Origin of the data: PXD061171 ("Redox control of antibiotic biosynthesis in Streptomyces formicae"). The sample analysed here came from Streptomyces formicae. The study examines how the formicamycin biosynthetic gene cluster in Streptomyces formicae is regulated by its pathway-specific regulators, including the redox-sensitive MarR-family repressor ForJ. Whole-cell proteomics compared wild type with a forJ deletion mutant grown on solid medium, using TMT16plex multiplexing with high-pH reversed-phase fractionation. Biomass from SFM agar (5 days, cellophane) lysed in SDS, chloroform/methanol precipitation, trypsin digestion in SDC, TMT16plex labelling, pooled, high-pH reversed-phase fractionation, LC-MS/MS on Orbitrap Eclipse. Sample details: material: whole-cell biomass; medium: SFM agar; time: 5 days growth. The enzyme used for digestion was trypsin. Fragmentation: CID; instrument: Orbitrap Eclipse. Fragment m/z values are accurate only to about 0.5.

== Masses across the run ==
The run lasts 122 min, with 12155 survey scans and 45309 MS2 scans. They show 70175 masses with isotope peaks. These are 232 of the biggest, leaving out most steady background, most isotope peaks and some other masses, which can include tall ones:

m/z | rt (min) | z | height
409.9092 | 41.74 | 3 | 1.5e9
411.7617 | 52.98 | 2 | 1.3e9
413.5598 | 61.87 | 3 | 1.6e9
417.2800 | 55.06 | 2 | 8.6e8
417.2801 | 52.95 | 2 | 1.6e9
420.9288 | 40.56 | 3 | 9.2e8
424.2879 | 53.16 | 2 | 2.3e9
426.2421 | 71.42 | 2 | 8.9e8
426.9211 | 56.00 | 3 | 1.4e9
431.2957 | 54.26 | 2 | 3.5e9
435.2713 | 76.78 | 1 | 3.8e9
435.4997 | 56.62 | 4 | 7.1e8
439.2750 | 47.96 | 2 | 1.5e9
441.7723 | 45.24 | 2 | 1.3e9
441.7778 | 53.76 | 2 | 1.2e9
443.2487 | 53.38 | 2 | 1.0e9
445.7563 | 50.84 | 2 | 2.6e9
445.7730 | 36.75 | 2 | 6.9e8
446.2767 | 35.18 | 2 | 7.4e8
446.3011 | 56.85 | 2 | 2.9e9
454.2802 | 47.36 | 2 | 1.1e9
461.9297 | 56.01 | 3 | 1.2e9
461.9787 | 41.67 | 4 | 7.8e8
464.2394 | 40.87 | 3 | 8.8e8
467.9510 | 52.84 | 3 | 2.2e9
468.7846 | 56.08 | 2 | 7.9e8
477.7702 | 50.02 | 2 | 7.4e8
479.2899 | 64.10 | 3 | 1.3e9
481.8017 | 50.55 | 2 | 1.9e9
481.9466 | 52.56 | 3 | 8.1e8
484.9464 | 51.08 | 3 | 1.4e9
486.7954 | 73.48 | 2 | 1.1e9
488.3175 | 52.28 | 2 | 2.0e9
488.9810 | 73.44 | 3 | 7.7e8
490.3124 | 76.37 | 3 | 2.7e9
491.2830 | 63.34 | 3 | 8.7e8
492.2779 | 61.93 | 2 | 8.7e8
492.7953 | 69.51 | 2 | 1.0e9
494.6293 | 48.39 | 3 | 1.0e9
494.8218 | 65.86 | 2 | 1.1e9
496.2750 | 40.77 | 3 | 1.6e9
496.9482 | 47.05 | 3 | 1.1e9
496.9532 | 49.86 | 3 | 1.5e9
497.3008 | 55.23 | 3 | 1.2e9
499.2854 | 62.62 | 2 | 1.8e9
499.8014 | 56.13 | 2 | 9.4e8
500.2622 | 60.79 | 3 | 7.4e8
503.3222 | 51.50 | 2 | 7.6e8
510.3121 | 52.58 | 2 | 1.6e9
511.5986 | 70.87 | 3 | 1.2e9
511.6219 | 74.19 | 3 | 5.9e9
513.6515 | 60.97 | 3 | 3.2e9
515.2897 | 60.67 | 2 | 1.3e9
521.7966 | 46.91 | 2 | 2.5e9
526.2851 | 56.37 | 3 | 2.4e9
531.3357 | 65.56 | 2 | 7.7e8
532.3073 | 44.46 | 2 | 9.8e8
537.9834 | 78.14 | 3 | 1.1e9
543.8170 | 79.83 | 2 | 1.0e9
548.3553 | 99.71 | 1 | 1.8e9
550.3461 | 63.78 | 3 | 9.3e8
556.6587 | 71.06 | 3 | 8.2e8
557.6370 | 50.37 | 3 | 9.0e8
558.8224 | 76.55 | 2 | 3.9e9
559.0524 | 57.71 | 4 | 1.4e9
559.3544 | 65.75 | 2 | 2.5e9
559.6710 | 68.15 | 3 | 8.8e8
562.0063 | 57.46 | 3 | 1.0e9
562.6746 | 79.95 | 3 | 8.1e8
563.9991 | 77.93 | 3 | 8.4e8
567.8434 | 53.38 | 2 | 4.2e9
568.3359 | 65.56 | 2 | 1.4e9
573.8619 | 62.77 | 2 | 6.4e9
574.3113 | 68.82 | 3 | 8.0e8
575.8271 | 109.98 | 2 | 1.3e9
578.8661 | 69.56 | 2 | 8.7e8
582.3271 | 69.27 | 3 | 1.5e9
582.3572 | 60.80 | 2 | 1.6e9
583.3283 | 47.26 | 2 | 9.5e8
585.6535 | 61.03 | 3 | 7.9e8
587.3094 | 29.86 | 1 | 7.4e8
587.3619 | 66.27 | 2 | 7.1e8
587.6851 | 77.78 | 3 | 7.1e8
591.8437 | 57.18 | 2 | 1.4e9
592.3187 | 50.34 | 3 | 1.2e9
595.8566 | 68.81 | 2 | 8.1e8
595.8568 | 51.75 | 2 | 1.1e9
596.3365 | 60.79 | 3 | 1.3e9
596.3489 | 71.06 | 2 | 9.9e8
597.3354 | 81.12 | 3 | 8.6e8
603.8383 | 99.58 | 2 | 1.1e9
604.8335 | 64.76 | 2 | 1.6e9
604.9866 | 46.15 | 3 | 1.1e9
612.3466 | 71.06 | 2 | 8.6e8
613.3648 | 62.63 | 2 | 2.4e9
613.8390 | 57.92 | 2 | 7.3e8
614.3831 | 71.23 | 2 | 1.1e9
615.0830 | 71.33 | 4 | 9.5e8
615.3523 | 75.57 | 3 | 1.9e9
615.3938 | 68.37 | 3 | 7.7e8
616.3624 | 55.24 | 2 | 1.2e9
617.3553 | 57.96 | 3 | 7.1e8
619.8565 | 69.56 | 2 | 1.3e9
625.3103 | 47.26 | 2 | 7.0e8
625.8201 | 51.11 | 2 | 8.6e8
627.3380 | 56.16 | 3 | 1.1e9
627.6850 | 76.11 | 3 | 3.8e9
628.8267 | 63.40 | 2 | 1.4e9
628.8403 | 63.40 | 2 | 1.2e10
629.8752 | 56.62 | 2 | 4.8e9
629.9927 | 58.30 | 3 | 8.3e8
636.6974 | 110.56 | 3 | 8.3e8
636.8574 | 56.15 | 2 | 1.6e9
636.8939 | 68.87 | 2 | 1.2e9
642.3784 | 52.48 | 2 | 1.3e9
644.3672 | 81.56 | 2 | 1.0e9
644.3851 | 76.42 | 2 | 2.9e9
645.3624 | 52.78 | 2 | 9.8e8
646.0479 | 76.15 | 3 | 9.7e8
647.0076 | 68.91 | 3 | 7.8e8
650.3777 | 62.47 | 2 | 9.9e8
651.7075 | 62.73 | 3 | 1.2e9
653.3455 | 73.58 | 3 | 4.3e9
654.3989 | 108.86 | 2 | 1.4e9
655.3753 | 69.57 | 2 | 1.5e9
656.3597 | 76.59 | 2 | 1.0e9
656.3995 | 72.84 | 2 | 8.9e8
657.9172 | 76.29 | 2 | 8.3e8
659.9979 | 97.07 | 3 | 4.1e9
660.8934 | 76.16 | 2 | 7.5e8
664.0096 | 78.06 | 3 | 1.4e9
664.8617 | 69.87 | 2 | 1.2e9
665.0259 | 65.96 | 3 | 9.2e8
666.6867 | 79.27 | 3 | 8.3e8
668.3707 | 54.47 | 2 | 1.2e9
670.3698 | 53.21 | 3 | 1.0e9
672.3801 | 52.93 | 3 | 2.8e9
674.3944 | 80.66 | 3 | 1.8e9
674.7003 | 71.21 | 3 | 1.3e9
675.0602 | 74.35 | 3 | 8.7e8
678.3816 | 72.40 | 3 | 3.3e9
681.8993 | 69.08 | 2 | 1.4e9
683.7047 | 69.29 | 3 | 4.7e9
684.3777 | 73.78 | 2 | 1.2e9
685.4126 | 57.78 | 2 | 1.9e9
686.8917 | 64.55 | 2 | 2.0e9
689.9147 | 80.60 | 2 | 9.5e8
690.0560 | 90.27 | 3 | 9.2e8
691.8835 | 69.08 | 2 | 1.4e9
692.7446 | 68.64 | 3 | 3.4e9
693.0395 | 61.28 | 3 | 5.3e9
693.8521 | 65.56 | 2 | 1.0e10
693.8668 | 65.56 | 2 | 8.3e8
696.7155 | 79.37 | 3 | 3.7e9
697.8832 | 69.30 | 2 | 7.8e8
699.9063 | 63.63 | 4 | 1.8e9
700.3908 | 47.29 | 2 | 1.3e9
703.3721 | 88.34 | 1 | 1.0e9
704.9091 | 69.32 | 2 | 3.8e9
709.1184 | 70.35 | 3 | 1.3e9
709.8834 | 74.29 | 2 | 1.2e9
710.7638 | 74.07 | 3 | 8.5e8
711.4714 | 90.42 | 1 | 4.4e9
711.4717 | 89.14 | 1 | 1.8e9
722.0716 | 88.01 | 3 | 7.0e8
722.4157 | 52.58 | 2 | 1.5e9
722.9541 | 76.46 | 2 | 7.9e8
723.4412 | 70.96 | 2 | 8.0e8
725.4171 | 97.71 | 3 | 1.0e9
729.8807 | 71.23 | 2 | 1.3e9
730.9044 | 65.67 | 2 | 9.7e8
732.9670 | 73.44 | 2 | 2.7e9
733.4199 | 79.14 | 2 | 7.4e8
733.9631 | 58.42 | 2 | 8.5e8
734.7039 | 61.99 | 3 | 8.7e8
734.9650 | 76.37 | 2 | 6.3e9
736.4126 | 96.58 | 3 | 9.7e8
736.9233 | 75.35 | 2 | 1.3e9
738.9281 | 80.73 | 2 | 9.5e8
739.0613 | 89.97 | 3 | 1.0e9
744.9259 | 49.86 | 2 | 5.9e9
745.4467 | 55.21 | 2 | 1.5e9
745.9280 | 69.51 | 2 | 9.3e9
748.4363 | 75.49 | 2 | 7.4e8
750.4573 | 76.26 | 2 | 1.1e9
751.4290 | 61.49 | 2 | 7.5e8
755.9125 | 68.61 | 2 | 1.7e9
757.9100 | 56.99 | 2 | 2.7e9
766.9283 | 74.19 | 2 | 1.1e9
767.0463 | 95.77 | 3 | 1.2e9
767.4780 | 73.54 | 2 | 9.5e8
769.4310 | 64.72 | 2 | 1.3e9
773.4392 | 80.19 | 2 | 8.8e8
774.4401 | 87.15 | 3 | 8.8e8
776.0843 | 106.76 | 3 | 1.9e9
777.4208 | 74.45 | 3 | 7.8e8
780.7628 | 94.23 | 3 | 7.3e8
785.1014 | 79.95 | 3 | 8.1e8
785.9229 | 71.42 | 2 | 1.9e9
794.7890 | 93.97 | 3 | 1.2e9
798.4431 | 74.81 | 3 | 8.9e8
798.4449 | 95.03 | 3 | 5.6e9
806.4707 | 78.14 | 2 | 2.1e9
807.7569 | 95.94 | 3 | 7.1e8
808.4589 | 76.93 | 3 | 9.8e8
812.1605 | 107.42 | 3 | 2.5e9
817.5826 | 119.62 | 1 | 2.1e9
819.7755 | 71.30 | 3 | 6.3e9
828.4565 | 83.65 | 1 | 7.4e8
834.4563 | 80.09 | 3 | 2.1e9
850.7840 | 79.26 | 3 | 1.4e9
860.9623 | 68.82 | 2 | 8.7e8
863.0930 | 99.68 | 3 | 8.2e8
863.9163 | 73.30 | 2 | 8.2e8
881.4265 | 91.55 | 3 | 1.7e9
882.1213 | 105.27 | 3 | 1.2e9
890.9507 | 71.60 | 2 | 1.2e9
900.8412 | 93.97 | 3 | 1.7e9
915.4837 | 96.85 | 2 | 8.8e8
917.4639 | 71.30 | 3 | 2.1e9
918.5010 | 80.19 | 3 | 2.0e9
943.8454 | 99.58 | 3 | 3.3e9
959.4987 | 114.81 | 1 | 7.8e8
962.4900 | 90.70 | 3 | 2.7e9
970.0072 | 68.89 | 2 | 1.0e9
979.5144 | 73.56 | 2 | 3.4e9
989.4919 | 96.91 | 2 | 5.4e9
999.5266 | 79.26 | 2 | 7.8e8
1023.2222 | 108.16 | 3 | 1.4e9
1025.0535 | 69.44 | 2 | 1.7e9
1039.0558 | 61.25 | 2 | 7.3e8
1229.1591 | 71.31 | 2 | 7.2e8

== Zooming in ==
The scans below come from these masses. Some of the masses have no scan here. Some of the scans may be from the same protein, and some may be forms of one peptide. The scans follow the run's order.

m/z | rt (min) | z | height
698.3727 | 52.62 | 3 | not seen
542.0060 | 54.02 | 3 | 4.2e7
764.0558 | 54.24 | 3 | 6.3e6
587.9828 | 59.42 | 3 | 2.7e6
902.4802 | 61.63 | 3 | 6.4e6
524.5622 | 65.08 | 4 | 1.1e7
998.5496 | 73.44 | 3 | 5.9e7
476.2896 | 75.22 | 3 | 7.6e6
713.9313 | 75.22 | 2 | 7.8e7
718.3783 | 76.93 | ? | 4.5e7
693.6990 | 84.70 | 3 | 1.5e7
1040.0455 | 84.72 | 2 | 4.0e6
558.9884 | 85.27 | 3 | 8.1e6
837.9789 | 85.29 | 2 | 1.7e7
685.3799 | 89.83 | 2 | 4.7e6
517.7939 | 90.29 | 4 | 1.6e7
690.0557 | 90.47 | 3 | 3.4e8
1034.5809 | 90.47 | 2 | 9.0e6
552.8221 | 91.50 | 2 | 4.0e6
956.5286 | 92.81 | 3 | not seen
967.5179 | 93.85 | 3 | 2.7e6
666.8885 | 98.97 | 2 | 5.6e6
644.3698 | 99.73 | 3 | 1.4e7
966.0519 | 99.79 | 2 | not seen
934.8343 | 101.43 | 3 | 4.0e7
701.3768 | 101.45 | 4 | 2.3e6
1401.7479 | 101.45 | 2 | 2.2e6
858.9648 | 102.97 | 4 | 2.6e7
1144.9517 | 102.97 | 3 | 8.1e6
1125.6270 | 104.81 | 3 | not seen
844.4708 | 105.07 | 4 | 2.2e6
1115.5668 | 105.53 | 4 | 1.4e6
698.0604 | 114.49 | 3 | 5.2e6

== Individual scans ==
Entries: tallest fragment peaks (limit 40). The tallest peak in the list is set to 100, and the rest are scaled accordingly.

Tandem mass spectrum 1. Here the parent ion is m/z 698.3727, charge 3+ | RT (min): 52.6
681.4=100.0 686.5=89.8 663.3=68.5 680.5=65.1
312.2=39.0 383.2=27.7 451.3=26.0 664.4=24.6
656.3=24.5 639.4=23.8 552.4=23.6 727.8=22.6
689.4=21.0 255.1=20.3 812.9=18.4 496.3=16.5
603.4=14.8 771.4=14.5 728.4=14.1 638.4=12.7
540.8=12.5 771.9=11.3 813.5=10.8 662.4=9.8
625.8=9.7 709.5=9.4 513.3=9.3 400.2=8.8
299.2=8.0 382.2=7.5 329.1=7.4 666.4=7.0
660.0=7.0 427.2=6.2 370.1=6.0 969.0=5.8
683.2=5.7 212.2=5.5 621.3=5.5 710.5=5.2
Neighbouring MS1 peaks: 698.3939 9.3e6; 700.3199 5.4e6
Top hit: [TMTpro]-YAVAAGNESTDASTK[TMTpro], probability 99%
Annotation: 681.4 = a4, 451.3 = y1, 639.4 = y3, 552.4 = y2, 727.8 = b12++, 812.9 = b14-H2O++, 771.4 = b13++, 638.4 = b3, 540.8 = b8++, 813.5 = y14++, 625.8 = b10-H2O++, 709.5 = b4

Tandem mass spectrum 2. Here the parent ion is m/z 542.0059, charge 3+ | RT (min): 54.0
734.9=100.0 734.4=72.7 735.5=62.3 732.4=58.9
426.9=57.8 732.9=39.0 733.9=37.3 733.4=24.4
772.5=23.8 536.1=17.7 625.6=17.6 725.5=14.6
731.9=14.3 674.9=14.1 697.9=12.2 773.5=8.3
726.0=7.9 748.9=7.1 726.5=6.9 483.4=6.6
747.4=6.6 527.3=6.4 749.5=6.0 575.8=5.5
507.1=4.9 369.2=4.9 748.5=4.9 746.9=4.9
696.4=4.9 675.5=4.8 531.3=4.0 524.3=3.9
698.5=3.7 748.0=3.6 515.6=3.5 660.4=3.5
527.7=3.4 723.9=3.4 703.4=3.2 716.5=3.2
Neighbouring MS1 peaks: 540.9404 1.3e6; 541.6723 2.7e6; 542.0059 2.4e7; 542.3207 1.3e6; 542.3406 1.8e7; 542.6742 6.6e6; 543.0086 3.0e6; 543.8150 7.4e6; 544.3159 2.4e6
Top hit: [TMTpro]-K[TMTpro]DLQGVVTR, probability 99%
Annotation: 426.9 = b2++, 772.5 = y7, 536.1 = prec-H2O+++, 625.6 = b6++, 725.5 = b8++, 674.9 = b7++, 773.5 = y7 13C, 575.8 = b5++, 531.3 = y5

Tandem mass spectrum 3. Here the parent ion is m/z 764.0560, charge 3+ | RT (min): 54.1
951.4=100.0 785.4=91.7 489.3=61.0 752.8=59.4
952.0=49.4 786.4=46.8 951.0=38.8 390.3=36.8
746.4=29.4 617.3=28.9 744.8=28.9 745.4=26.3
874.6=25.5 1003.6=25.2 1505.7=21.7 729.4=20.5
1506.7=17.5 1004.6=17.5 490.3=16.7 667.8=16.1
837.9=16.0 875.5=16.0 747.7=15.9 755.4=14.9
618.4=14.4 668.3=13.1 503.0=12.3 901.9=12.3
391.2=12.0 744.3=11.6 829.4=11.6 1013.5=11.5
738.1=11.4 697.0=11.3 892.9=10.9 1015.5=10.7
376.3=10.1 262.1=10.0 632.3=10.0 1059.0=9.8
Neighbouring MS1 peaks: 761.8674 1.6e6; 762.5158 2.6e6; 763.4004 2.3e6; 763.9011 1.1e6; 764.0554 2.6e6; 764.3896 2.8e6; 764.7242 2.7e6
Top hit: [TMTpro]-AINGTLEC[Carbamidomethyl]NGGNPAQVQSR, probability 99%
Annotation: 951.4 = b16++, 785.4 = y7, 489.3 = y4 or b2, 786.4 = y7 13C, 390.3 = y3, 617.3 = y5, 874.6 = b6, 1003.6 = b7, 1505.7 = b12, 1506.7 = b12 13C, 1004.6 = b7 13C, 667.8 = b10++, 837.9 = b14++, 875.5 = b6 13C, 618.4 = y5 13C, 901.9 = y17++ or b15++, 391.2 = y3 13C, 744.3 = b12-H2O++ or b5-NH3, 1013.5 = y10, 1015.5 = b17++, 376.3 = b1, 262.1 = y2, 1059.0 = b18++

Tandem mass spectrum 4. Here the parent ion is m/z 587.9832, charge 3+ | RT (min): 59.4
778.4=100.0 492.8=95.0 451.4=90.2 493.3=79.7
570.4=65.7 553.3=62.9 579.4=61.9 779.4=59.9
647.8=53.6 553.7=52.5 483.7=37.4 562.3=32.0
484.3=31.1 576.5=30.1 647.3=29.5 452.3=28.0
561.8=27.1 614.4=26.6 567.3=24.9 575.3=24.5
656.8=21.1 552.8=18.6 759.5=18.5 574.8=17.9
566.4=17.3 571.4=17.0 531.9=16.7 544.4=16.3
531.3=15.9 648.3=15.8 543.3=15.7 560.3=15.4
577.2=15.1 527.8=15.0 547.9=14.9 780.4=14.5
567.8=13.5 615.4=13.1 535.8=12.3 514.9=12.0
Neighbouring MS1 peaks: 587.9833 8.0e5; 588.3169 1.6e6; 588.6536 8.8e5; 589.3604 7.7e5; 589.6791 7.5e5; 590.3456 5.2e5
Top hit: [TMTpro]-C[Carbamidomethyl]VDVPEGSYK[TMTpro], probability 90%
Annotation: 778.4 = b4, 492.8 = y6++, 451.4 = y1, 779.4 = b4 13C, 452.3 = y1 13C, 614.4 = y2, 574.8 = b8++, 531.3 = b7++, 615.4 = y2 13C

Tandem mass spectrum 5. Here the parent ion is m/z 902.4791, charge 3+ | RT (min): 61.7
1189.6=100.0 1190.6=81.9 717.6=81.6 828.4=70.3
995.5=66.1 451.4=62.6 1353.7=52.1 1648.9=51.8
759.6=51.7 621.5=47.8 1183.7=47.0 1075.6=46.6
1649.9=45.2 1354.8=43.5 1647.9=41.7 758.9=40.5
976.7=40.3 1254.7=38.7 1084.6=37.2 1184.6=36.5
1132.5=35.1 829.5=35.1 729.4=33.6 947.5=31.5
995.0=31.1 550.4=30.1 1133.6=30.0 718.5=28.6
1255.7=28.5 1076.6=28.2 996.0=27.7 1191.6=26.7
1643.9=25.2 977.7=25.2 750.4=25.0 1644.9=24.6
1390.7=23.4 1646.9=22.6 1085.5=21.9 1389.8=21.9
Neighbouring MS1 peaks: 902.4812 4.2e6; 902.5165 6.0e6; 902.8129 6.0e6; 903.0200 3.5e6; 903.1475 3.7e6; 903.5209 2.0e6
Top hit: NAVK[TMTpro]PAVANM[Oxidation]SLGGGADSALDTAVR, probability 90%
Annotation: 1189.6 = y13, 1190.6 = y13 13C, 717.6 = b4, 995.5 = y21++, 1075.6 = y11, 758.9 = b12++, 1132.5 = y12, 947.5 = y9, 1133.6 = y12 13C, 718.5 = b4 13C, 1076.6 = y11 13C, 750.4 = b12-H2O++ or b12-NH3++, 1390.7 = y15 13C, 1389.8 = y15

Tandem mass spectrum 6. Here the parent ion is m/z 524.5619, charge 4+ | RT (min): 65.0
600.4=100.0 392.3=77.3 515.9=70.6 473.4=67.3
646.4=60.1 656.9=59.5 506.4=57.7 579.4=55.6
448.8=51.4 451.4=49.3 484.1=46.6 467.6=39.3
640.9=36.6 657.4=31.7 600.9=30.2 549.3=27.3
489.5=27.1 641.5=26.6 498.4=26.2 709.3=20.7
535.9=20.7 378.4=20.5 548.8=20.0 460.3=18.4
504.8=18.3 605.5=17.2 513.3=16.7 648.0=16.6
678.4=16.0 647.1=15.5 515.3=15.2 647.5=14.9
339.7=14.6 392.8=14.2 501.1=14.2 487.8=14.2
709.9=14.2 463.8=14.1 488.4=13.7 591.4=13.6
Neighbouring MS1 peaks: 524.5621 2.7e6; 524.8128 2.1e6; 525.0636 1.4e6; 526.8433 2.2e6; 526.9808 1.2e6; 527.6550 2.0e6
Top hit: [TMTpro]-NLNHLEAIAHVQK[TMTpro], probability 99%
Annotation: 600.4 = y8++, 392.3 = b4++, 646.4 = b3, 656.9 = y9++, 579.4 = y2, 448.8 = b5++, 451.4 = y1, 484.1 = y10+++, 640.9 = b9++, 709.3 = b10++, 535.9 = y7++, 548.8 = b7++, 605.5 = b8++, 513.3 = b6++, 678.4 = y3, 515.3 = b2-NH3

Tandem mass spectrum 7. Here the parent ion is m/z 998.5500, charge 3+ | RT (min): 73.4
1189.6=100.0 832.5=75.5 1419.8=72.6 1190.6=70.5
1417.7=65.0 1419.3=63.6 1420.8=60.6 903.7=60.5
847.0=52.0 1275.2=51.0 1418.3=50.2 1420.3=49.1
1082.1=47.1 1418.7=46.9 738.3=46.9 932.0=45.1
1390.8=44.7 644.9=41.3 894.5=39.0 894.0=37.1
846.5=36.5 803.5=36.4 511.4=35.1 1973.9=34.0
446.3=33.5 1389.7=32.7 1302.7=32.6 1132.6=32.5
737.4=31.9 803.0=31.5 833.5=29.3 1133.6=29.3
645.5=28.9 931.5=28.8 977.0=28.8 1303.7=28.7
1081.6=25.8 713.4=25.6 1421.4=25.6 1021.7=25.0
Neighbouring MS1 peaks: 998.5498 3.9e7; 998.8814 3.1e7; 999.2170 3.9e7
Against scan 5, the neutral mass is about 288.21 Da heavier. Shared peaks include that scan's y12, y13 and y15.
Top hit: [TMTpro]-NAVK[TMTpro]PAVANMSLGGGADSALDTAVR, probability 90%
Annotation: 1189.6 = y13, 832.5 = y8, 1190.6 = y13 13C, 847.0 = b11++, 1275.2 = b21++, 932.0 = b13++, 644.9 = b7++, 894.0 = b12-H2O++ or y19-H2O++, 803.5 = b10++, 511.4 = b4++, 446.3 = y4, 1389.7 = y15, 1302.7 = y14, 1132.6 = y12, 737.4 = b9++, 833.5 = y8 13C, 1133.6 = y12 13C, 1303.7 = y14 13C, 1081.6 = b17++, 1021.7 = b4

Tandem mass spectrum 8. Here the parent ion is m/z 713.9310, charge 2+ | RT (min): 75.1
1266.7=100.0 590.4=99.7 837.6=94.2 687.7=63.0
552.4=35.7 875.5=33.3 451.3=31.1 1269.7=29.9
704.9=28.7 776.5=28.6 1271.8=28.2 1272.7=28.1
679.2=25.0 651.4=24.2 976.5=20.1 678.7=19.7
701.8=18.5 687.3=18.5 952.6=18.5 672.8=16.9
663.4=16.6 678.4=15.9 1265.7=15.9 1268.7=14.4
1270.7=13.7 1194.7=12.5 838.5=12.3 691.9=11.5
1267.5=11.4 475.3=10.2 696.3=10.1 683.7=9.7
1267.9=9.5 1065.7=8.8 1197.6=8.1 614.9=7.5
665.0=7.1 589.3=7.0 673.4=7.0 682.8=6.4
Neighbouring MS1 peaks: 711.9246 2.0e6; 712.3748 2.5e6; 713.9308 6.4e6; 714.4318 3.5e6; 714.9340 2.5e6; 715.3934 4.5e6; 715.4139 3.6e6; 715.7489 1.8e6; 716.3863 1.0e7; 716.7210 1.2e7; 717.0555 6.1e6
Top hit: [TMTpro]-GIDWVTK[TMTpro], probability 99%
Annotation: 590.4 = b3, 837.6 = y4, 552.4 = y2, 875.5 = b5, 451.3 = y1, 704.9 = prec-H2O++, 776.5 = b4, 651.4 = y3, 976.5 = b6, 952.6 = y5, 838.5 = y4 13C, 475.3 = b2, 1065.7 = y6

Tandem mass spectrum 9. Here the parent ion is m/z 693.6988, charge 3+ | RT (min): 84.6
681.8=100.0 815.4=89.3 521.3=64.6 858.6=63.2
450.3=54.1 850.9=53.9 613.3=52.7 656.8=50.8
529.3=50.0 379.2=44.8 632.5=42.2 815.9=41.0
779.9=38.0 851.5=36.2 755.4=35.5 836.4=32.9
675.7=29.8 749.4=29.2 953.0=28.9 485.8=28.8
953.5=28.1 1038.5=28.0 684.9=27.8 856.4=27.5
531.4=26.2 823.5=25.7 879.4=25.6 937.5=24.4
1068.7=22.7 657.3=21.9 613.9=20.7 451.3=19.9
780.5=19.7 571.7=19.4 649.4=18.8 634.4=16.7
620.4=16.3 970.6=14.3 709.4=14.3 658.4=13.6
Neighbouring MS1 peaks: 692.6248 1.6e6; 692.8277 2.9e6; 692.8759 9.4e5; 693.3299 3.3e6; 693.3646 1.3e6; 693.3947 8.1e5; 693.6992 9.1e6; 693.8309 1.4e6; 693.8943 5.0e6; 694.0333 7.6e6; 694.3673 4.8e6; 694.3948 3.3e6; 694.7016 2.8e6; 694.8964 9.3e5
Top hit: [TMTpro]-AAYVGGFATTSDLAAGFR, probability 99%
Annotation: 815.4 = b14++, 521.3 = y5, 450.3 = y4, 850.9 = b15++, 613.3 = b10-H2O++, 379.2 = y3, 779.9 = b13++, 836.4 = y8, 749.4 = y7, 953.0 = b17++, 485.8 = b7++, 1038.5 = y10, 823.5 = b6, 879.4 = b16++, 937.5 = y9, 451.3 = y4 13C, 571.7 = b9++, 634.4 = y6, 970.6 = b7, 709.4 = b4

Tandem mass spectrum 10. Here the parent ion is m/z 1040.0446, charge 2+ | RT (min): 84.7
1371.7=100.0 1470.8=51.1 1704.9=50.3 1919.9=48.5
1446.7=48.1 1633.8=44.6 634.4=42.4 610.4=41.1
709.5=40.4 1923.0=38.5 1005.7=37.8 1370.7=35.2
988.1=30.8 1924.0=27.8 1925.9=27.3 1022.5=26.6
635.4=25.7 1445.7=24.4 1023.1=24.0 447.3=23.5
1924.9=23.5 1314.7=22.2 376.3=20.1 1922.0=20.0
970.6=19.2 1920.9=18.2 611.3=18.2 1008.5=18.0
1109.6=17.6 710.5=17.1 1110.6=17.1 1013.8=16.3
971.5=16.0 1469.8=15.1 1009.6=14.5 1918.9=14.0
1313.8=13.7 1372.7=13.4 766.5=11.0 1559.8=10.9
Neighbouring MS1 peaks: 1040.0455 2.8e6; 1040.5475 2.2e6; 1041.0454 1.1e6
Same neutral mass as scan 9, in a different charge state and at about the same time. Shared peaks include that scan's b4, b7 and y6.
Top hit: [TMTpro]-AAYVGGFATTSDLAAGFR, probability 90%
Annotation: 634.4 = y6, 610.4 = b3, 709.5 = b4, 1370.7 = y14, 1445.7 = b12, 447.3 = b2, 376.3 = b1, 970.6 = b7, 611.3 = b3 13C, 1109.6 = y11, 710.5 = b4 13C, 1469.8 = y15, 1313.8 = y13, 766.5 = b5

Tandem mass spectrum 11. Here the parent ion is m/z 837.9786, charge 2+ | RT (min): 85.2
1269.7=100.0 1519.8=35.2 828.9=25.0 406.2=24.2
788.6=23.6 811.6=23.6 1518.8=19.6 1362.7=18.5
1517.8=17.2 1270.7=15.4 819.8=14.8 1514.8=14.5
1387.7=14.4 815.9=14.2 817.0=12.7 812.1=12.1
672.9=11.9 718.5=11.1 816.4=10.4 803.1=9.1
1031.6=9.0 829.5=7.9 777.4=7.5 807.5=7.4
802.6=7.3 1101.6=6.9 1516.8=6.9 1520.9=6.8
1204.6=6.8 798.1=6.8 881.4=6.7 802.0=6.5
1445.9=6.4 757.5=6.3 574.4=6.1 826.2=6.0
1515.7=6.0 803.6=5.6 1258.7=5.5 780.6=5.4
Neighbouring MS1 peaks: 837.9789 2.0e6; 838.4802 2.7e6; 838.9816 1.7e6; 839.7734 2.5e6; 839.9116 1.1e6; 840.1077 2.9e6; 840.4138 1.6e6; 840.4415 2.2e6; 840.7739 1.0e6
Top hit: [TMTpro]-TPAGTWLQVELR, probability 99%
Annotation: 1269.7 = y11, 828.9 = prec-H2O++, 406.2 = b1, 1270.7 = y11 13C, 1387.7 = b10, 1031.6 = b7, 1101.6 = y9, 757.5 = y6, 574.4 = b3, 1258.7 = b9

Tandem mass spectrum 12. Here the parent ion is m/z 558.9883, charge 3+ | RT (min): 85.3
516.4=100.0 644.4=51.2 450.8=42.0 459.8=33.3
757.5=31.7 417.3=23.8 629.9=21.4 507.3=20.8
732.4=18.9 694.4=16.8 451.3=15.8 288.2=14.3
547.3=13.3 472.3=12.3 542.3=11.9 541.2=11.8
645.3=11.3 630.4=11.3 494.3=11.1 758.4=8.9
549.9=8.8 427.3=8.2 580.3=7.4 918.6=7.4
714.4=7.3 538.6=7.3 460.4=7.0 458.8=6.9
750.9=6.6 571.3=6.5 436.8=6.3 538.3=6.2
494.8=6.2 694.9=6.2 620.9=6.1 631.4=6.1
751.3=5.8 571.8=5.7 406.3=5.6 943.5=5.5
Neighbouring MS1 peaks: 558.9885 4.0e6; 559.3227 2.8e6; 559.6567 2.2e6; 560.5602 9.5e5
Top hit: [TMTpro]-TPAGTWLQVELR, probability 99%
Annotation: 516.4 = y4, 644.4 = y5, 450.8 = b6-H2O++, 459.8 = b6++, 757.5 = y6, 417.3 = y3, 629.9 = b9++, 507.3 = b7-H2O++, 732.4 = b5, 694.4 = b10++, 288.2 = y2, 472.3 = y7++, 542.3 = y9-H2O++, 645.3 = y5 13C, 758.4 = y6 13C, 580.3 = b8++, 918.6 = b6, 714.4 = b5-H2O, 750.9 = b11++, 571.3 = b8-H2O++, 620.9 = b9-H2O++, 406.3 = b1, 943.5 = y7

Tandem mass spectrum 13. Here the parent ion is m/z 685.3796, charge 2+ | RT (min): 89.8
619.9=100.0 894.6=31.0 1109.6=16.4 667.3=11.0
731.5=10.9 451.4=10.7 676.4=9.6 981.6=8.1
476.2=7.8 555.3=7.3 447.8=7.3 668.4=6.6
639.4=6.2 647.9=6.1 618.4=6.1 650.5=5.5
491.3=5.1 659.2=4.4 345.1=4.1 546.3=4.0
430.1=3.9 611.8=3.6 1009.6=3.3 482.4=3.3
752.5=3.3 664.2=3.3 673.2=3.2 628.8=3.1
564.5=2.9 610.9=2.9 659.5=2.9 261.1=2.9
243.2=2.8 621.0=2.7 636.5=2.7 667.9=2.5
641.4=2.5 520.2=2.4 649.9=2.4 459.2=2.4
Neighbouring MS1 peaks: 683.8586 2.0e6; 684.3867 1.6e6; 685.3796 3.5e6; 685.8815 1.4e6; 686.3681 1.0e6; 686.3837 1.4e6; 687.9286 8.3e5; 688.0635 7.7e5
Top hit: [TMTpro]-LAELYSQEL, probability 99%
Annotation: 894.6 = b5, 1109.6 = b7, 731.5 = b4, 676.4 = prec-H2O++, 981.6 = b6, 476.2 = y4, 639.4 = y5, 618.4 = b3, 752.5 = y6, 261.1 = y2, 243.2 = y2-H2O, 459.2 = y4-NH3

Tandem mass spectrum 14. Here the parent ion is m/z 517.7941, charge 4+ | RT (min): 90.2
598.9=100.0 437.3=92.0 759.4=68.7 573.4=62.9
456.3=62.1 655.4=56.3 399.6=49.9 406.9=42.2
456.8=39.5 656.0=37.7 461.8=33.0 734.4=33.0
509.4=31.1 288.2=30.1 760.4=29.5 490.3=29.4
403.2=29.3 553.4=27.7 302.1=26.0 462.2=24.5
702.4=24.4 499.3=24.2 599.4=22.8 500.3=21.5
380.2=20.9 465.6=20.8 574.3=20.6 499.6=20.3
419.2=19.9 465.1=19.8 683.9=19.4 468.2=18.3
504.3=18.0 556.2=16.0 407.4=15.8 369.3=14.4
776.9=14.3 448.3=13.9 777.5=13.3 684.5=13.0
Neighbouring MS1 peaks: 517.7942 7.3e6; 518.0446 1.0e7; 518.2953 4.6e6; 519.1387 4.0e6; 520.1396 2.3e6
Top hit: [TMTpro]-HGLTPILC[Carbamidomethyl]IGEGLDIR, probability 99%
Annotation: 598.9 = b8++, 759.4 = y7, 573.4 = y5, 655.4 = b9++, 288.2 = y2, 760.4 = y7 13C, 403.2 = y3, 462.2 = b6++, 702.4 = y6, 499.3 = b2, 380.2 = y7++, 574.3 = y5 13C, 683.9 = b10++

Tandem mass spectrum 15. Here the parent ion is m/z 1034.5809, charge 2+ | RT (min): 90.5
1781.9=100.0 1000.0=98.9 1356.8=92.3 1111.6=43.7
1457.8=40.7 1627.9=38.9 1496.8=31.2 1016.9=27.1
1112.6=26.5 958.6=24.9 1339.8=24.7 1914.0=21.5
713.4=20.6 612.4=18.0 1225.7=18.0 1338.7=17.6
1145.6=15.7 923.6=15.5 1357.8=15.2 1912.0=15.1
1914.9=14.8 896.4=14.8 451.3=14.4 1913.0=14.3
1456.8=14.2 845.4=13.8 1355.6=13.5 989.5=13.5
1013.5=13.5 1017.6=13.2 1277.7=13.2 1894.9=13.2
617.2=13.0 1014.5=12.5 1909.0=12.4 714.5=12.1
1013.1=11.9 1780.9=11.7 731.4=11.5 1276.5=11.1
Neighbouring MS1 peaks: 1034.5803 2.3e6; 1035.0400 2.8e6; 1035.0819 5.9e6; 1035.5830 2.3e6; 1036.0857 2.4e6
Top hit: [TMTpro]-HGLTPILC[Carbamidomethyl]IGEGLDIR, probability 90%
Annotation: 713.4 = b4, 612.4 = b3, 1338.7 = y12-NH3, 1145.6 = y10, 923.6 = b6, 1456.8 = y13, 1355.6 = y12, 714.5 = b4 13C, 1780.9 = b14

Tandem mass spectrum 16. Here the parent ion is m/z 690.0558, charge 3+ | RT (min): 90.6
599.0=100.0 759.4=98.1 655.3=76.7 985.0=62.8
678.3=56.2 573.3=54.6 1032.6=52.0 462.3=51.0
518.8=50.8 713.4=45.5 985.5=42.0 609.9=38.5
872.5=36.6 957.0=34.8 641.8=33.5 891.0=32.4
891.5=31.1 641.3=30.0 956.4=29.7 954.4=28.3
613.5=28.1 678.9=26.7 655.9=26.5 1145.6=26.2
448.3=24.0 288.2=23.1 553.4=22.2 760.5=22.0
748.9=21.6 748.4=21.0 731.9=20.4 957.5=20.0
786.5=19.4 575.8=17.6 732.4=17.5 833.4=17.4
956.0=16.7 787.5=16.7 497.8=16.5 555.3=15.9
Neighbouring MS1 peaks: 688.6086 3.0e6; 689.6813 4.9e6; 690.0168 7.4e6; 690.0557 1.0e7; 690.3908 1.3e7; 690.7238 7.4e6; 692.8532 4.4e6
The same neutral mass as scan 14, at another charge and at about the same time. Recurring here: that scan's b6++, b8++, b9++, y2, y5 and y7.
Top hit: [TMTpro]-HGLTPILC[Carbamidomethyl]IGEGLDIR, probability 99%
Annotation: 599.0 = b8++, 759.4 = y7, 655.3 = b9++, 678.3 = y12++, 573.3 = y5, 1032.6 = y9, 462.3 = b6++, 518.8 = b7++, 713.4 = b4, 872.5 = y8, 891.0 = b14++, 1145.6 = y10, 288.2 = y2, 760.5 = y7 13C, 748.9 = b11++, 833.4 = b13++, 555.3 = y5-H2O

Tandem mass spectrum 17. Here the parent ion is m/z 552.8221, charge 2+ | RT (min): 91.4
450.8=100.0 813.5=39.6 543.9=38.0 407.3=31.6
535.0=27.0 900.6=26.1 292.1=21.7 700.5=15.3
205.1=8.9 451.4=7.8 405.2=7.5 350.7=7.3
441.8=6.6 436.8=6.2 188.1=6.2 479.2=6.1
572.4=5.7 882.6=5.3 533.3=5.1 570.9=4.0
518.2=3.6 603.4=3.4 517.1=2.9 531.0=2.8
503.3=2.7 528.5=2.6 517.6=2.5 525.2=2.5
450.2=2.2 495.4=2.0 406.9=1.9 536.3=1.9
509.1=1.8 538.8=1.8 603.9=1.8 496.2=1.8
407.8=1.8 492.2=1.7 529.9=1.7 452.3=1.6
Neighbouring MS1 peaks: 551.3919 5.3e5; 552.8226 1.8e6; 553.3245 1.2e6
Top hit: [TMTpro]-GPIQLSW, probability 98%
Annotation: 813.5 = b5, 543.9 = prec-H2O++, 900.6 = b6, 292.1 = y2, 700.5 = b4, 205.1 = y1, 405.2 = y3, 572.4 = b3, 882.6 = b6-H2O, 533.3 = y4

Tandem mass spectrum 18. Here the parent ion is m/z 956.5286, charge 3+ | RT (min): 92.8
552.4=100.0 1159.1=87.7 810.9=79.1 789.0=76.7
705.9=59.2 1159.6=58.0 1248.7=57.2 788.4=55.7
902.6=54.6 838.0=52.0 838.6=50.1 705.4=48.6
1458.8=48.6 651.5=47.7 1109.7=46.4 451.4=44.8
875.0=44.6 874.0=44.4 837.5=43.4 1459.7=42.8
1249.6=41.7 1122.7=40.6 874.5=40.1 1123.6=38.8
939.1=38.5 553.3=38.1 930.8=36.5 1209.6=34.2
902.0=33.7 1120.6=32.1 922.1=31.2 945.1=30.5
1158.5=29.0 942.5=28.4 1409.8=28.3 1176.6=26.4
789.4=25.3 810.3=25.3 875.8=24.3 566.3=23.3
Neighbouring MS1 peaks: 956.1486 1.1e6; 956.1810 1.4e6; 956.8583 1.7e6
Top hit: [TMTpro]-VLNN[Deamidated]QGSGTTAQVVAGIDWVTK[TMTpro], probability 35%; or [TMTpro]-VLN[Deamidated]NQGSGTTAQVVAGIDWVTK[TMTpro], probability 35%; or [TMTpro]-VLNNQ[Deamidated]GSGTTAQVVAGIDWVTK[TMTpro], probability 15%
Annotation under the best match: 552.4 = y2, 1159.1 = b20++, 788.4 = b13++, 838.0 = b14++, 651.5 = y3, 451.4 = y1, 837.5 = y4, 1122.7 = y7, 874.5 = b5, 553.3 = y2 13C, 1209.6 = b21++, 902.0 = b16++, 1176.6 = b9 or y20++

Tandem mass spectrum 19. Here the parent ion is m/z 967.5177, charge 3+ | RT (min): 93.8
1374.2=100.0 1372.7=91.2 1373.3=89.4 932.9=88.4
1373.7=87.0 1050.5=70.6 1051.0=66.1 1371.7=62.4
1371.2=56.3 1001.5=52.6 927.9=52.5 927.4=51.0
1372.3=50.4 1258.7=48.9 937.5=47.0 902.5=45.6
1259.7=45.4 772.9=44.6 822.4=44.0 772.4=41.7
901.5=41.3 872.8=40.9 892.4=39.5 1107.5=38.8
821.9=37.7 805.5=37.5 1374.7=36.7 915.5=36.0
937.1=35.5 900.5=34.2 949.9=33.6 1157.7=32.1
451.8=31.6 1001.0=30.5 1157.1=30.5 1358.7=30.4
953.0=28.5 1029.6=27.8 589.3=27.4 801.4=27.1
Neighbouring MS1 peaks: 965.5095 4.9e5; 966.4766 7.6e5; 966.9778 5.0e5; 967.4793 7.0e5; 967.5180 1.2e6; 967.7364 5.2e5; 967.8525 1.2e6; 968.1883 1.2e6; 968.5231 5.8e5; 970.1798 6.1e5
Top hit: [TMTpro]-NVLRDPAQSEEVTQEVLVEVWR, probability 90%
Annotation: 1050.5 = b16++, 1001.5 = b15++, 1258.7 = y10, 902.5 = b5, 1259.7 = y10 13C, 772.4 = b11++, 872.8 = b13++, 1107.5 = b17++, 821.9 = b12++, 900.5 = y7, 1157.7 = y9, 451.8 = b5++, 1157.1 = b18++, 1029.6 = y8, 589.3 = y4, 801.4 = y6

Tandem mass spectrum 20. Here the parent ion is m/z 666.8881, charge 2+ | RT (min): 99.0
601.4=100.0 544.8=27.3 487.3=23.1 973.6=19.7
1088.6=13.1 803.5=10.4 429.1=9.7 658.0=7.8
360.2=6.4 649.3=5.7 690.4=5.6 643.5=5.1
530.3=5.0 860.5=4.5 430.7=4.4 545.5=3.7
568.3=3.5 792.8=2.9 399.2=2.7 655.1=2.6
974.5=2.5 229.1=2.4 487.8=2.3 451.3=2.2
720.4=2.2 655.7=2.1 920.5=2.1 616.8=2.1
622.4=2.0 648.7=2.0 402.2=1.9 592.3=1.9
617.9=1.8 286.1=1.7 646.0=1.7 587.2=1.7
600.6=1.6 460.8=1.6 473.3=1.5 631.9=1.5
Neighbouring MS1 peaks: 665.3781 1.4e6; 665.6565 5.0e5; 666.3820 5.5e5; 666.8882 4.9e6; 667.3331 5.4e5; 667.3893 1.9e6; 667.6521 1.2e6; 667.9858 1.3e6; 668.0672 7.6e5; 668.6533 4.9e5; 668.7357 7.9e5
Top hit: [TMTpro]-AAGDALGIDLL, probability 90%; or [TMTpro]-AAGDALGLDLL, probability 5%
Annotation under the best match: 601.4 = b4-H2O, 487.3 = b3-NH3, 973.6 = b8, 1088.6 = b9, 803.5 = b6, 658.0 = prec-H2O++, 360.2 = y3, 690.4 = b5, 643.5 = y6, 530.3 = y5, 860.5 = b7, 974.5 = b8 13C, 473.3 = y4

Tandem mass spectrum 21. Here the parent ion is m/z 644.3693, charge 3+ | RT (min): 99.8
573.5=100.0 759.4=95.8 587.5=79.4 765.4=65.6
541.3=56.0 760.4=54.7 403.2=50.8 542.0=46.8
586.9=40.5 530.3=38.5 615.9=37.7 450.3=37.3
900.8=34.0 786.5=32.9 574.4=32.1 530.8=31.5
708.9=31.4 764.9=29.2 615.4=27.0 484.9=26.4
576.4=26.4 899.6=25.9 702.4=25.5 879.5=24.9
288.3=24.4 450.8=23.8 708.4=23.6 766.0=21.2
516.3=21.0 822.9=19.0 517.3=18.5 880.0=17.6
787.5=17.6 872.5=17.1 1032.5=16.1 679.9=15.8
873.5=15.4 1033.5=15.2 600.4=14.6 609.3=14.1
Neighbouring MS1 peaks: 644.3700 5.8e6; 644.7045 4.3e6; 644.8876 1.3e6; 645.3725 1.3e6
Compared with scan 16, this peptide measures about 137.06 Da lighter. Recurring here: that scan's y2, y7, y8 and y9. Shifted by that mass, divided by the ion's charge: scan 16's b4 to 576.4 (b3 here), b8++ to 530.3 (b7++ here), b9++ to 586.9 (b8++ here), b11++ to 679.9 (b10++ here), b14++ to 822.9 (b13++ here).
Top hit: [TMTpro]-GLTPILC[Carbamidomethyl]IGEGLDIR, probability 99%
Annotation: 573.5 = y10++ or y5, 759.4 = y7, 765.4 = b12++, 760.4 = y7 13C, 403.2 = y3, 586.9 = b8++, 530.3 = b7++, 786.5 = b5, 615.4 = b9++, 576.4 = b3, 899.6 = b6, 702.4 = y6, 288.3 = y2, 708.4 = b11++, 516.3 = y4, 822.9 = b13++, 787.5 = b5 13C, 872.5 = y8, 1032.5 = y9, 679.9 = b10++

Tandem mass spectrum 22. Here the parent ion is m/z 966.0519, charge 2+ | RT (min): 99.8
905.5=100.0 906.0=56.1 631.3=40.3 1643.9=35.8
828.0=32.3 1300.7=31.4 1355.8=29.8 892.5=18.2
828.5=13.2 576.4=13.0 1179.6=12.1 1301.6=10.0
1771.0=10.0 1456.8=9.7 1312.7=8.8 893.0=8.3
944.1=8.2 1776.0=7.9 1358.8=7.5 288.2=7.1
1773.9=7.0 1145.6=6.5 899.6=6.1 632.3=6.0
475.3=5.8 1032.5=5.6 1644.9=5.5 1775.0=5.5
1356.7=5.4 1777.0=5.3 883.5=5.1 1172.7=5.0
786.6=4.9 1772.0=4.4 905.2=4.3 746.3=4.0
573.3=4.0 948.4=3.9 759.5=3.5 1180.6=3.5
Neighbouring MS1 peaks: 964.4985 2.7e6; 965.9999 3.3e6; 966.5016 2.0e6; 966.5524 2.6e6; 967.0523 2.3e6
The same neutral mass as scan 21, at another charge and at about the same time. Shared peaks include that scan's b3, b5, b6, y2, y7 and y9.
Top hit: [TMTpro]-GLTPILC[Carbamidomethyl]IGEGLDIR, probability 99%
Annotation: 1643.9 = b13, 1355.8 = y12, 576.4 = b3, 1456.8 = y13, 1358.8 = b10, 288.2 = y2, 1145.6 = y10, 899.6 = b6, 475.3 = b2, 1032.5 = y9, 1644.9 = b13 13C, 1356.7 = y12 13C, 1172.7 = b8, 786.6 = b5, 573.3 = y5, 759.5 = y7

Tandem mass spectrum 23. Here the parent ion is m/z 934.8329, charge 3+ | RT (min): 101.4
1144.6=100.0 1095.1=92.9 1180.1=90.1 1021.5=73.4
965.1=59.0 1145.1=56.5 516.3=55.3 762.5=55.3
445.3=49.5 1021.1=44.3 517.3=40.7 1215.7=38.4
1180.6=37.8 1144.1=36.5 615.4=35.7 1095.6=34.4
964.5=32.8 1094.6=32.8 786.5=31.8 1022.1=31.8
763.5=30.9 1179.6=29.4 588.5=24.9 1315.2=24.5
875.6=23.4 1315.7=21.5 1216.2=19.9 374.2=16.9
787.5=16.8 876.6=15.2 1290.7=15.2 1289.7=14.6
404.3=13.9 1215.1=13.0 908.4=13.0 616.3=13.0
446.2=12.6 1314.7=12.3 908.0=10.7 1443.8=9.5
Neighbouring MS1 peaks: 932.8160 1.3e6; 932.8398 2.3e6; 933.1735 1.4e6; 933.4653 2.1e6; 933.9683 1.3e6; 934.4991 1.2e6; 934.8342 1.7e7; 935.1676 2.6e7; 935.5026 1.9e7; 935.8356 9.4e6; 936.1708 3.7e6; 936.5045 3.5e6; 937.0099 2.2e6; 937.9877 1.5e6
Top hit: [TMTpro]-VLAPTPDDSLEAGDELLFVAAQAR, probability 90%
Annotation: 1144.6 = b19++, 1180.1 = b20++, 516.3 = y5, 762.5 = y7, 445.3 = y4, 1021.1 = b17++, 615.4 = y6, 1095.6 = b8-H2O, 964.5 = b16++, 1094.6 = b18++, 786.5 = b5, 763.5 = y7 13C, 588.5 = b3, 1315.2 = b23++, 875.6 = y8, 374.2 = y3, 787.5 = b5 13C, 876.6 = y8 13C, 1289.7 = y12, 404.3 = b1, 1215.1 = b21++, 908.4 = b15++, 616.3 = y6 13C, 446.2 = y4 13C

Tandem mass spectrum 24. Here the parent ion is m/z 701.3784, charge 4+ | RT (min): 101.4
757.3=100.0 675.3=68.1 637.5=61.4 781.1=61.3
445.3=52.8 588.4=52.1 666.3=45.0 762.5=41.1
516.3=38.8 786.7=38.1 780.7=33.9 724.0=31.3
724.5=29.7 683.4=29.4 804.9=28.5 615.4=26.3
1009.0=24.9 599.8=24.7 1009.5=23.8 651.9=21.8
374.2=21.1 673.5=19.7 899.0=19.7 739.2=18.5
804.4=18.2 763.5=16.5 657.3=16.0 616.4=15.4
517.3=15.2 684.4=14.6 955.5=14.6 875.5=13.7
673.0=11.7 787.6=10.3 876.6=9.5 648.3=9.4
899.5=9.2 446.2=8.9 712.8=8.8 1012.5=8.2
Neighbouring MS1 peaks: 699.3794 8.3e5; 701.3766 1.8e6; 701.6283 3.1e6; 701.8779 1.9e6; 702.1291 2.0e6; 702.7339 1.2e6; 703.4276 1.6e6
The same neutral mass as scan 23, at another charge and at about the same time. Recurring here: that scan's b3, y3, y4, y5, y6, y7 and y8.
Top hit: [TMTpro]-VLAPTPDDSLEAGDELLFVAAQAR, probability 90%
Annotation: 757.3 = b12++, 445.3 = y4, 588.4 = b3, 762.5 = y7, 516.3 = y5, 615.4 = y6, 1009.0 = y19++, 374.2 = y3, 899.0 = b15-H2O++, 763.5 = y7 13C, 955.5 = b16-H2O++, 875.5 = y8, 876.6 = y8 13C, 446.2 = y4 13C

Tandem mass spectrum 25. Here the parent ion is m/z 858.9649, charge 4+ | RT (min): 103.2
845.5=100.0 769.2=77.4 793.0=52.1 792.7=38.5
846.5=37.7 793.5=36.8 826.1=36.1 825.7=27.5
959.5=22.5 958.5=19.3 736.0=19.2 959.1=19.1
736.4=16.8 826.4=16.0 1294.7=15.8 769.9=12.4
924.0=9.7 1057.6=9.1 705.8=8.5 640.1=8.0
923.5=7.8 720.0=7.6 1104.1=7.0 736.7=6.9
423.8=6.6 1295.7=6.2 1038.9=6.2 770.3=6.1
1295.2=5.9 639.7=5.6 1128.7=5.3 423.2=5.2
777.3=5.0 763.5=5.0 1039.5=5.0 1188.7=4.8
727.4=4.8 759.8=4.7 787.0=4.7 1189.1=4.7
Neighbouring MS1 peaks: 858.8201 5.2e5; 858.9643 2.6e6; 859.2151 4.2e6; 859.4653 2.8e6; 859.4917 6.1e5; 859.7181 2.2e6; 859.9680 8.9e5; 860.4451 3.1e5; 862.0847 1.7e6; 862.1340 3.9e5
Top hit: [TMTpro]-LAFALADK[TMTpro]DYEAC[Carbamidomethyl]EVAVLPPFTDLR, probability 90%
Annotation: 845.5 = y7, 846.5 = y7 13C, 959.5 = b12++, 958.5 = y8, 1294.7 = b18++, 924.0 = b11++, 1057.6 = y9, 720.0 = b8++, 1038.9 = b13++, 1128.7 = y10, 423.2 = y7++, 1188.7 = b16++

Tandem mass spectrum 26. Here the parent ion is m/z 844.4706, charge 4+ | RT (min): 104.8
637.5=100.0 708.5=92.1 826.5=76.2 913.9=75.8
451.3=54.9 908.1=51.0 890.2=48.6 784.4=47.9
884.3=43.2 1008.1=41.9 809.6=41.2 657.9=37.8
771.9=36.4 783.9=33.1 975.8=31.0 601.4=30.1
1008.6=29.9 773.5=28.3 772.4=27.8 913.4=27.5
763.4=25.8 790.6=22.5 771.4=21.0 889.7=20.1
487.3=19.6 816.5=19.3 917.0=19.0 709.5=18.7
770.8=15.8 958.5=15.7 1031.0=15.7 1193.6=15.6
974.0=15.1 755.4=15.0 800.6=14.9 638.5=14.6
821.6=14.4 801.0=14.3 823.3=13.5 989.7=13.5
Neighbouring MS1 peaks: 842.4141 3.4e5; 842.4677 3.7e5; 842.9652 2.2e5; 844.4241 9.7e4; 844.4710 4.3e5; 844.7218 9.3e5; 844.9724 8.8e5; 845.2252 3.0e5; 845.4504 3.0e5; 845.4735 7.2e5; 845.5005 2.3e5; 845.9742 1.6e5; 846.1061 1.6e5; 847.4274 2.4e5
Top hit: [TMTpro]-AAGDALGIDLLNNPYLVEQNPAIAWK[TMTpro], probability 90%
Annotation: 637.5 = y2, 708.5 = y3, 451.3 = y1, 1008.1 = b17++, 771.9 = b13++, 601.4 = b4-H2O or b10++, 917.0 = y13++, 709.5 = y3 13C, 958.5 = b16++, 1031.0 = y15++, 1193.6 = b20++, 974.0 = y14++, 638.5 = y2 13C, 821.6 = y4, 989.7 = y6

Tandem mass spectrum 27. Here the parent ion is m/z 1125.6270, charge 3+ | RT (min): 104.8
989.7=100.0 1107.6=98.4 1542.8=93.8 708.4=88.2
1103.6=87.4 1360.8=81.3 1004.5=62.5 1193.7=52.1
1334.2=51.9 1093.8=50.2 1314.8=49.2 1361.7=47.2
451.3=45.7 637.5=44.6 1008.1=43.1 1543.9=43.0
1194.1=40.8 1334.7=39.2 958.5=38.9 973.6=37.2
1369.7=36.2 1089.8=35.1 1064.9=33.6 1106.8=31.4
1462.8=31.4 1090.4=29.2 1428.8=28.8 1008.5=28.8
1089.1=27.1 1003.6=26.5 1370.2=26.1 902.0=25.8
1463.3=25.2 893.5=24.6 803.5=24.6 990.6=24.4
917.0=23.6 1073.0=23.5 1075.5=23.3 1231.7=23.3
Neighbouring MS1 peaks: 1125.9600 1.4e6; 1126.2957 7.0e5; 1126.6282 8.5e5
The same neutral mass as scan 26, at another charge and at about the same time. Recurring here: that scan's b16++, b17++, b20++, y1, y2, y3, y6 and y13++.
Top hit: [TMTpro]-AAGDALGIDLLNNPYLVEQNPAIAWK[TMTpro], probability 99%
Annotation: 989.7 = y6, 1542.8 = b13, 708.4 = y3, 1103.6 = y7, 1360.8 = y9, 1193.7 = b20++, 1334.2 = b23++, 1314.8 = b11, 1361.7 = y9 13C, 451.3 = y1, 637.5 = y2, 1008.1 = b17++, 1543.9 = b13 13C, 958.5 = b16++, 973.6 = b8, 1369.7 = b24++, 1462.8 = b25++, 1428.8 = b12, 902.0 = b15++, 803.5 = b6, 990.6 = y6 13C, 917.0 = y13++, 1073.0 = b18++, 1231.7 = y8

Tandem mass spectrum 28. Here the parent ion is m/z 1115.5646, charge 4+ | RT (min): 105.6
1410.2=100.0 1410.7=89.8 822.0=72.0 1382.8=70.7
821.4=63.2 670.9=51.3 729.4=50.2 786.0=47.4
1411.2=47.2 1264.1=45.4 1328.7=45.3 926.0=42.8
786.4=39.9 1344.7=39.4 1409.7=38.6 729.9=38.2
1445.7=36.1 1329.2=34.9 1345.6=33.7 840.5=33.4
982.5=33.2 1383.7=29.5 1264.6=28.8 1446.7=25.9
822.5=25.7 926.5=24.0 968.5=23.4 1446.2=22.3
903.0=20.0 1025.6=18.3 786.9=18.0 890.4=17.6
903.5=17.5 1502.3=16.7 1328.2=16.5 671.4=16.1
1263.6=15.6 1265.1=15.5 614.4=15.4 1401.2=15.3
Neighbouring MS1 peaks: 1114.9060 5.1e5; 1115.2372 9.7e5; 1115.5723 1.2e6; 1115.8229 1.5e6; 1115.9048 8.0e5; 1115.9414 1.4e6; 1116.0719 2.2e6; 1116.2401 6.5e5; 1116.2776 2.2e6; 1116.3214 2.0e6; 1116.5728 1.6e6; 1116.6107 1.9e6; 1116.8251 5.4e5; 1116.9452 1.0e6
Top hit: [TMTpro]-DLPAEQAESIVIAYEPVWAIGTGEVATPEDAQEVC[Carbamidomethyl]GAIR, probability 45%; or [TMTpro]-DVPAEQAETIVIAYEPVWAIGTGEVATPEDAQEVC[Carbamidomethyl]GAIR, probability 15%
Annotation under the best match: 1410.2 = y26++, 1344.7 = y12, 1445.7 = y13, 1345.6 = y12 13C, 903.0 = b14++, 1328.2 = y25++, 1263.6 = y24++, 1401.2 = y26-NH3++ or y26-H2O++

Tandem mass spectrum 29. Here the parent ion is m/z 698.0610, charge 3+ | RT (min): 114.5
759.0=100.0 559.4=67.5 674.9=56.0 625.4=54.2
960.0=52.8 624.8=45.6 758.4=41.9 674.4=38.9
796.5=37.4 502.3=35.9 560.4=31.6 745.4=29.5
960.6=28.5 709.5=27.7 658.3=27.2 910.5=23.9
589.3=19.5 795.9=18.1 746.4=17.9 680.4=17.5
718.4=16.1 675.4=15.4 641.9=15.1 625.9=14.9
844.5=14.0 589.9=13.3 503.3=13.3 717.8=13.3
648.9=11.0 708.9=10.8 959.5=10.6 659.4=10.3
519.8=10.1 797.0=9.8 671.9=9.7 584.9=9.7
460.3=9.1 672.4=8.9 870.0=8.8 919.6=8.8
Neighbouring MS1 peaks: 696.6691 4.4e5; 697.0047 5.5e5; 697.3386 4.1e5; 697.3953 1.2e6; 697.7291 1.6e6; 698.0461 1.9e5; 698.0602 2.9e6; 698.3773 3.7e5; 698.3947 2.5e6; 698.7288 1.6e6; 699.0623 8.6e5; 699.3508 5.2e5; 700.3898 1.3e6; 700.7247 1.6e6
Top hit: [TMTpro]-LMSALVEEAVSVGDLVR, probability 90%
Annotation: 559.4 = y5, 674.9 = b10++, 960.0 = b16++, 624.8 = b9++, 758.4 = b12-H2O++, 502.3 = y4, 560.4 = y5 13C, 745.4 = y7, 658.3 = y6, 910.5 = b15++, 589.3 = b8++, 795.9 = b13++, 746.4 = y7 13C, 844.5 = y8, 503.3 = y4 13C, 717.8 = b11++, 708.9 = b11-H2O++, 659.4 = y6 13C, 919.6 = b6

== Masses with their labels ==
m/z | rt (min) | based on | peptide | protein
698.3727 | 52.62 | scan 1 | [TMTpro]-YAVAAGNESTDASTK[TMTpro] | Alkaline serine exoprotease A (A0A291QFG7)
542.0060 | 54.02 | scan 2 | [TMTpro]-K[TMTpro]DLQGVVTR | Peptidase C39-like domain-containing protein (A0A291Q361)
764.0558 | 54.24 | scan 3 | [TMTpro]-AINGTLEC[Carbamidomethyl]NGGNPAQVQSR | Chitinase (A0A291QLA3)
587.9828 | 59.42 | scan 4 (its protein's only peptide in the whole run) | [TMTpro]-C[Carbamidomethyl]VDVPEGSYK[TMTpro] | Ricin B lectin domain-containing protein (A0A291QF93) (rests on one peptide)
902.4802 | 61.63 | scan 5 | NAVK[TMTpro]PAVANM[Oxidation]SLGGGADSALDTAVR | Alkaline serine exoprotease A (A0A291QFG7)
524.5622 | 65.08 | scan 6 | [TMTpro]-NLNHLEAIAHVQK[TMTpro] | tpiA
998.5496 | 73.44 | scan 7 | [TMTpro]-NAVK[TMTpro]PAVANMSLGGGADSALDTAVR | Alkaline serine exoprotease A (A0A291QFG7)
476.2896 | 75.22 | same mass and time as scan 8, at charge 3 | [TMTpro]-GIDWVTK[TMTpro] | Alkaline serine exoprotease A (A0A291QFG7)
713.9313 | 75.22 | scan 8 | [TMTpro]-GIDWVTK[TMTpro] | Alkaline serine exoprotease A (A0A291QFG7)
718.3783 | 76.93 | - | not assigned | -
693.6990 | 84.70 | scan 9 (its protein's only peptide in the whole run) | [TMTpro]-AAYVGGFATTSDLAAGFR | Nicotinate phosphoribosyltransferase (A0A291Q9B2) (rests on one peptide)
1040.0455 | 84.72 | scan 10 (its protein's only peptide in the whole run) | [TMTpro]-AAYVGGFATTSDLAAGFR | Nicotinate phosphoribosyltransferase (A0A291Q9B2) (rests on one peptide)
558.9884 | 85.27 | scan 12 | [TMTpro]-TPAGTWLQVELR | Peptidase C39-like domain-containing protein (A0A291Q361)
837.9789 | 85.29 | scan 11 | [TMTpro]-TPAGTWLQVELR | Peptidase C39-like domain-containing protein (A0A291Q361)
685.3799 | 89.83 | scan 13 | [TMTpro]-LAELYSQEL | tpiA
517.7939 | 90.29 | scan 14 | [TMTpro]-HGLTPILC[Carbamidomethyl]IGEGLDIR | tpiA
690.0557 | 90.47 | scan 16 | [TMTpro]-HGLTPILC[Carbamidomethyl]IGEGLDIR | tpiA
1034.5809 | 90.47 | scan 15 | [TMTpro]-HGLTPILC[Carbamidomethyl]IGEGLDIR | tpiA
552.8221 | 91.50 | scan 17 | [TMTpro]-GPIQLSW | Chitinase (A0A291QLA3)
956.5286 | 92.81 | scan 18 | [TMTpro]-VLNN[Deamidated]QGSGTTAQVVAGIDWVTK[TMTpro] (site uncertain) | Alkaline serine exoprotease A (A0A291QFG7)
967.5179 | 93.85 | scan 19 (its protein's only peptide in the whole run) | [TMTpro]-NVLRDPAQSEEVTQEVLVEVWR | RNA polymerase sigma-70 factor (A0A291QD51) (rests on one peptide)
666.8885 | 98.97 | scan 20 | [TMTpro]-AAGDALGIDLL | Chitinase (A0A291QLA3)
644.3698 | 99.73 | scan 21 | [TMTpro]-GLTPILC[Carbamidomethyl]IGEGLDIR | tpiA
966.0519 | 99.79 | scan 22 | [TMTpro]-GLTPILC[Carbamidomethyl]IGEGLDIR | tpiA
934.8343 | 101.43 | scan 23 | [TMTpro]-VLAPTPDDSLEAGDELLFVAAQAR | Trk system potassium uptake protein TrkA (A0A291QHV8)
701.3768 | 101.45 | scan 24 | [TMTpro]-VLAPTPDDSLEAGDELLFVAAQAR | Trk system potassium uptake protein TrkA (A0A291QHV8)
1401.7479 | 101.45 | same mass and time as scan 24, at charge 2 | [TMTpro]-VLAPTPDDSLEAGDELLFVAAQAR | Trk system potassium uptake protein TrkA (A0A291QHV8)
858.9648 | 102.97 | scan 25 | [TMTpro]-LAFALADK[TMTpro]DYEAC[Carbamidomethyl]EVAVLPPFTDLR | tpiA
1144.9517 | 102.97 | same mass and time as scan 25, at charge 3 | [TMTpro]-LAFALADK[TMTpro]DYEAC[Carbamidomethyl]EVAVLPPFTDLR | tpiA
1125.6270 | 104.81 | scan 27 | [TMTpro]-AAGDALGIDLLNNPYLVEQNPAIAWK[TMTpro] | Chitinase (A0A291QLA3)
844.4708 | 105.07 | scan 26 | [TMTpro]-AAGDALGIDLLNNPYLVEQNPAIAWK[TMTpro] | Chitinase (A0A291QLA3)
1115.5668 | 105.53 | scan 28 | [TMTpro]-DLPAEQAESIVIAYEPVWAIGTGEVATPEDAQEVC[Carbamidomethyl]GAIR (only a guess) | tpiA, if the peptide is right
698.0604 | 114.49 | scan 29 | [TMTpro]-LMSALVEEAVSVGDLVR | Trk system potassium uptake protein TrkA (A0A291QHV8)

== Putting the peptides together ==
- Scans 1, 5, 7, 8 and 18: 4 peptides of Alkaline serine exoprotease A (KY5_5185, A0A291QFG7). These scans cover residues 224-270 and 279-293 of its 524 residues.
- Scans 2, 11 and 12: 2 peptides of Peptidase C39-like domain-containing protein (KY5_1182c, A0A291Q361). These scans cover residues 118-129 and 322-330 of its 449 residues.
- Scans 3, 17, 20, 26 and 27: 4 peptides of Chitinase (KY5_7324c, A0A291QLA3). These scans cover residues 186-192, 198-223 and 256-274 of its 295 residues.
- Scans 6, 13, 14, 15, 16, 21, 22 and 25: 5 peptides of Triosephosphate isomerase (tpiA, A0A291Q5X7). These scans cover residues 18-55, 128-143 and 203-211 of its 261 residues. Scan 28 may belong here too.
- Scans 23, 24 and 29: 2 peptides of Trk system potassium uptake protein TrkA (KY5_6007c, A0A291QHV8). These scans cover residues 122-138 and 185-208 of its 225 residues.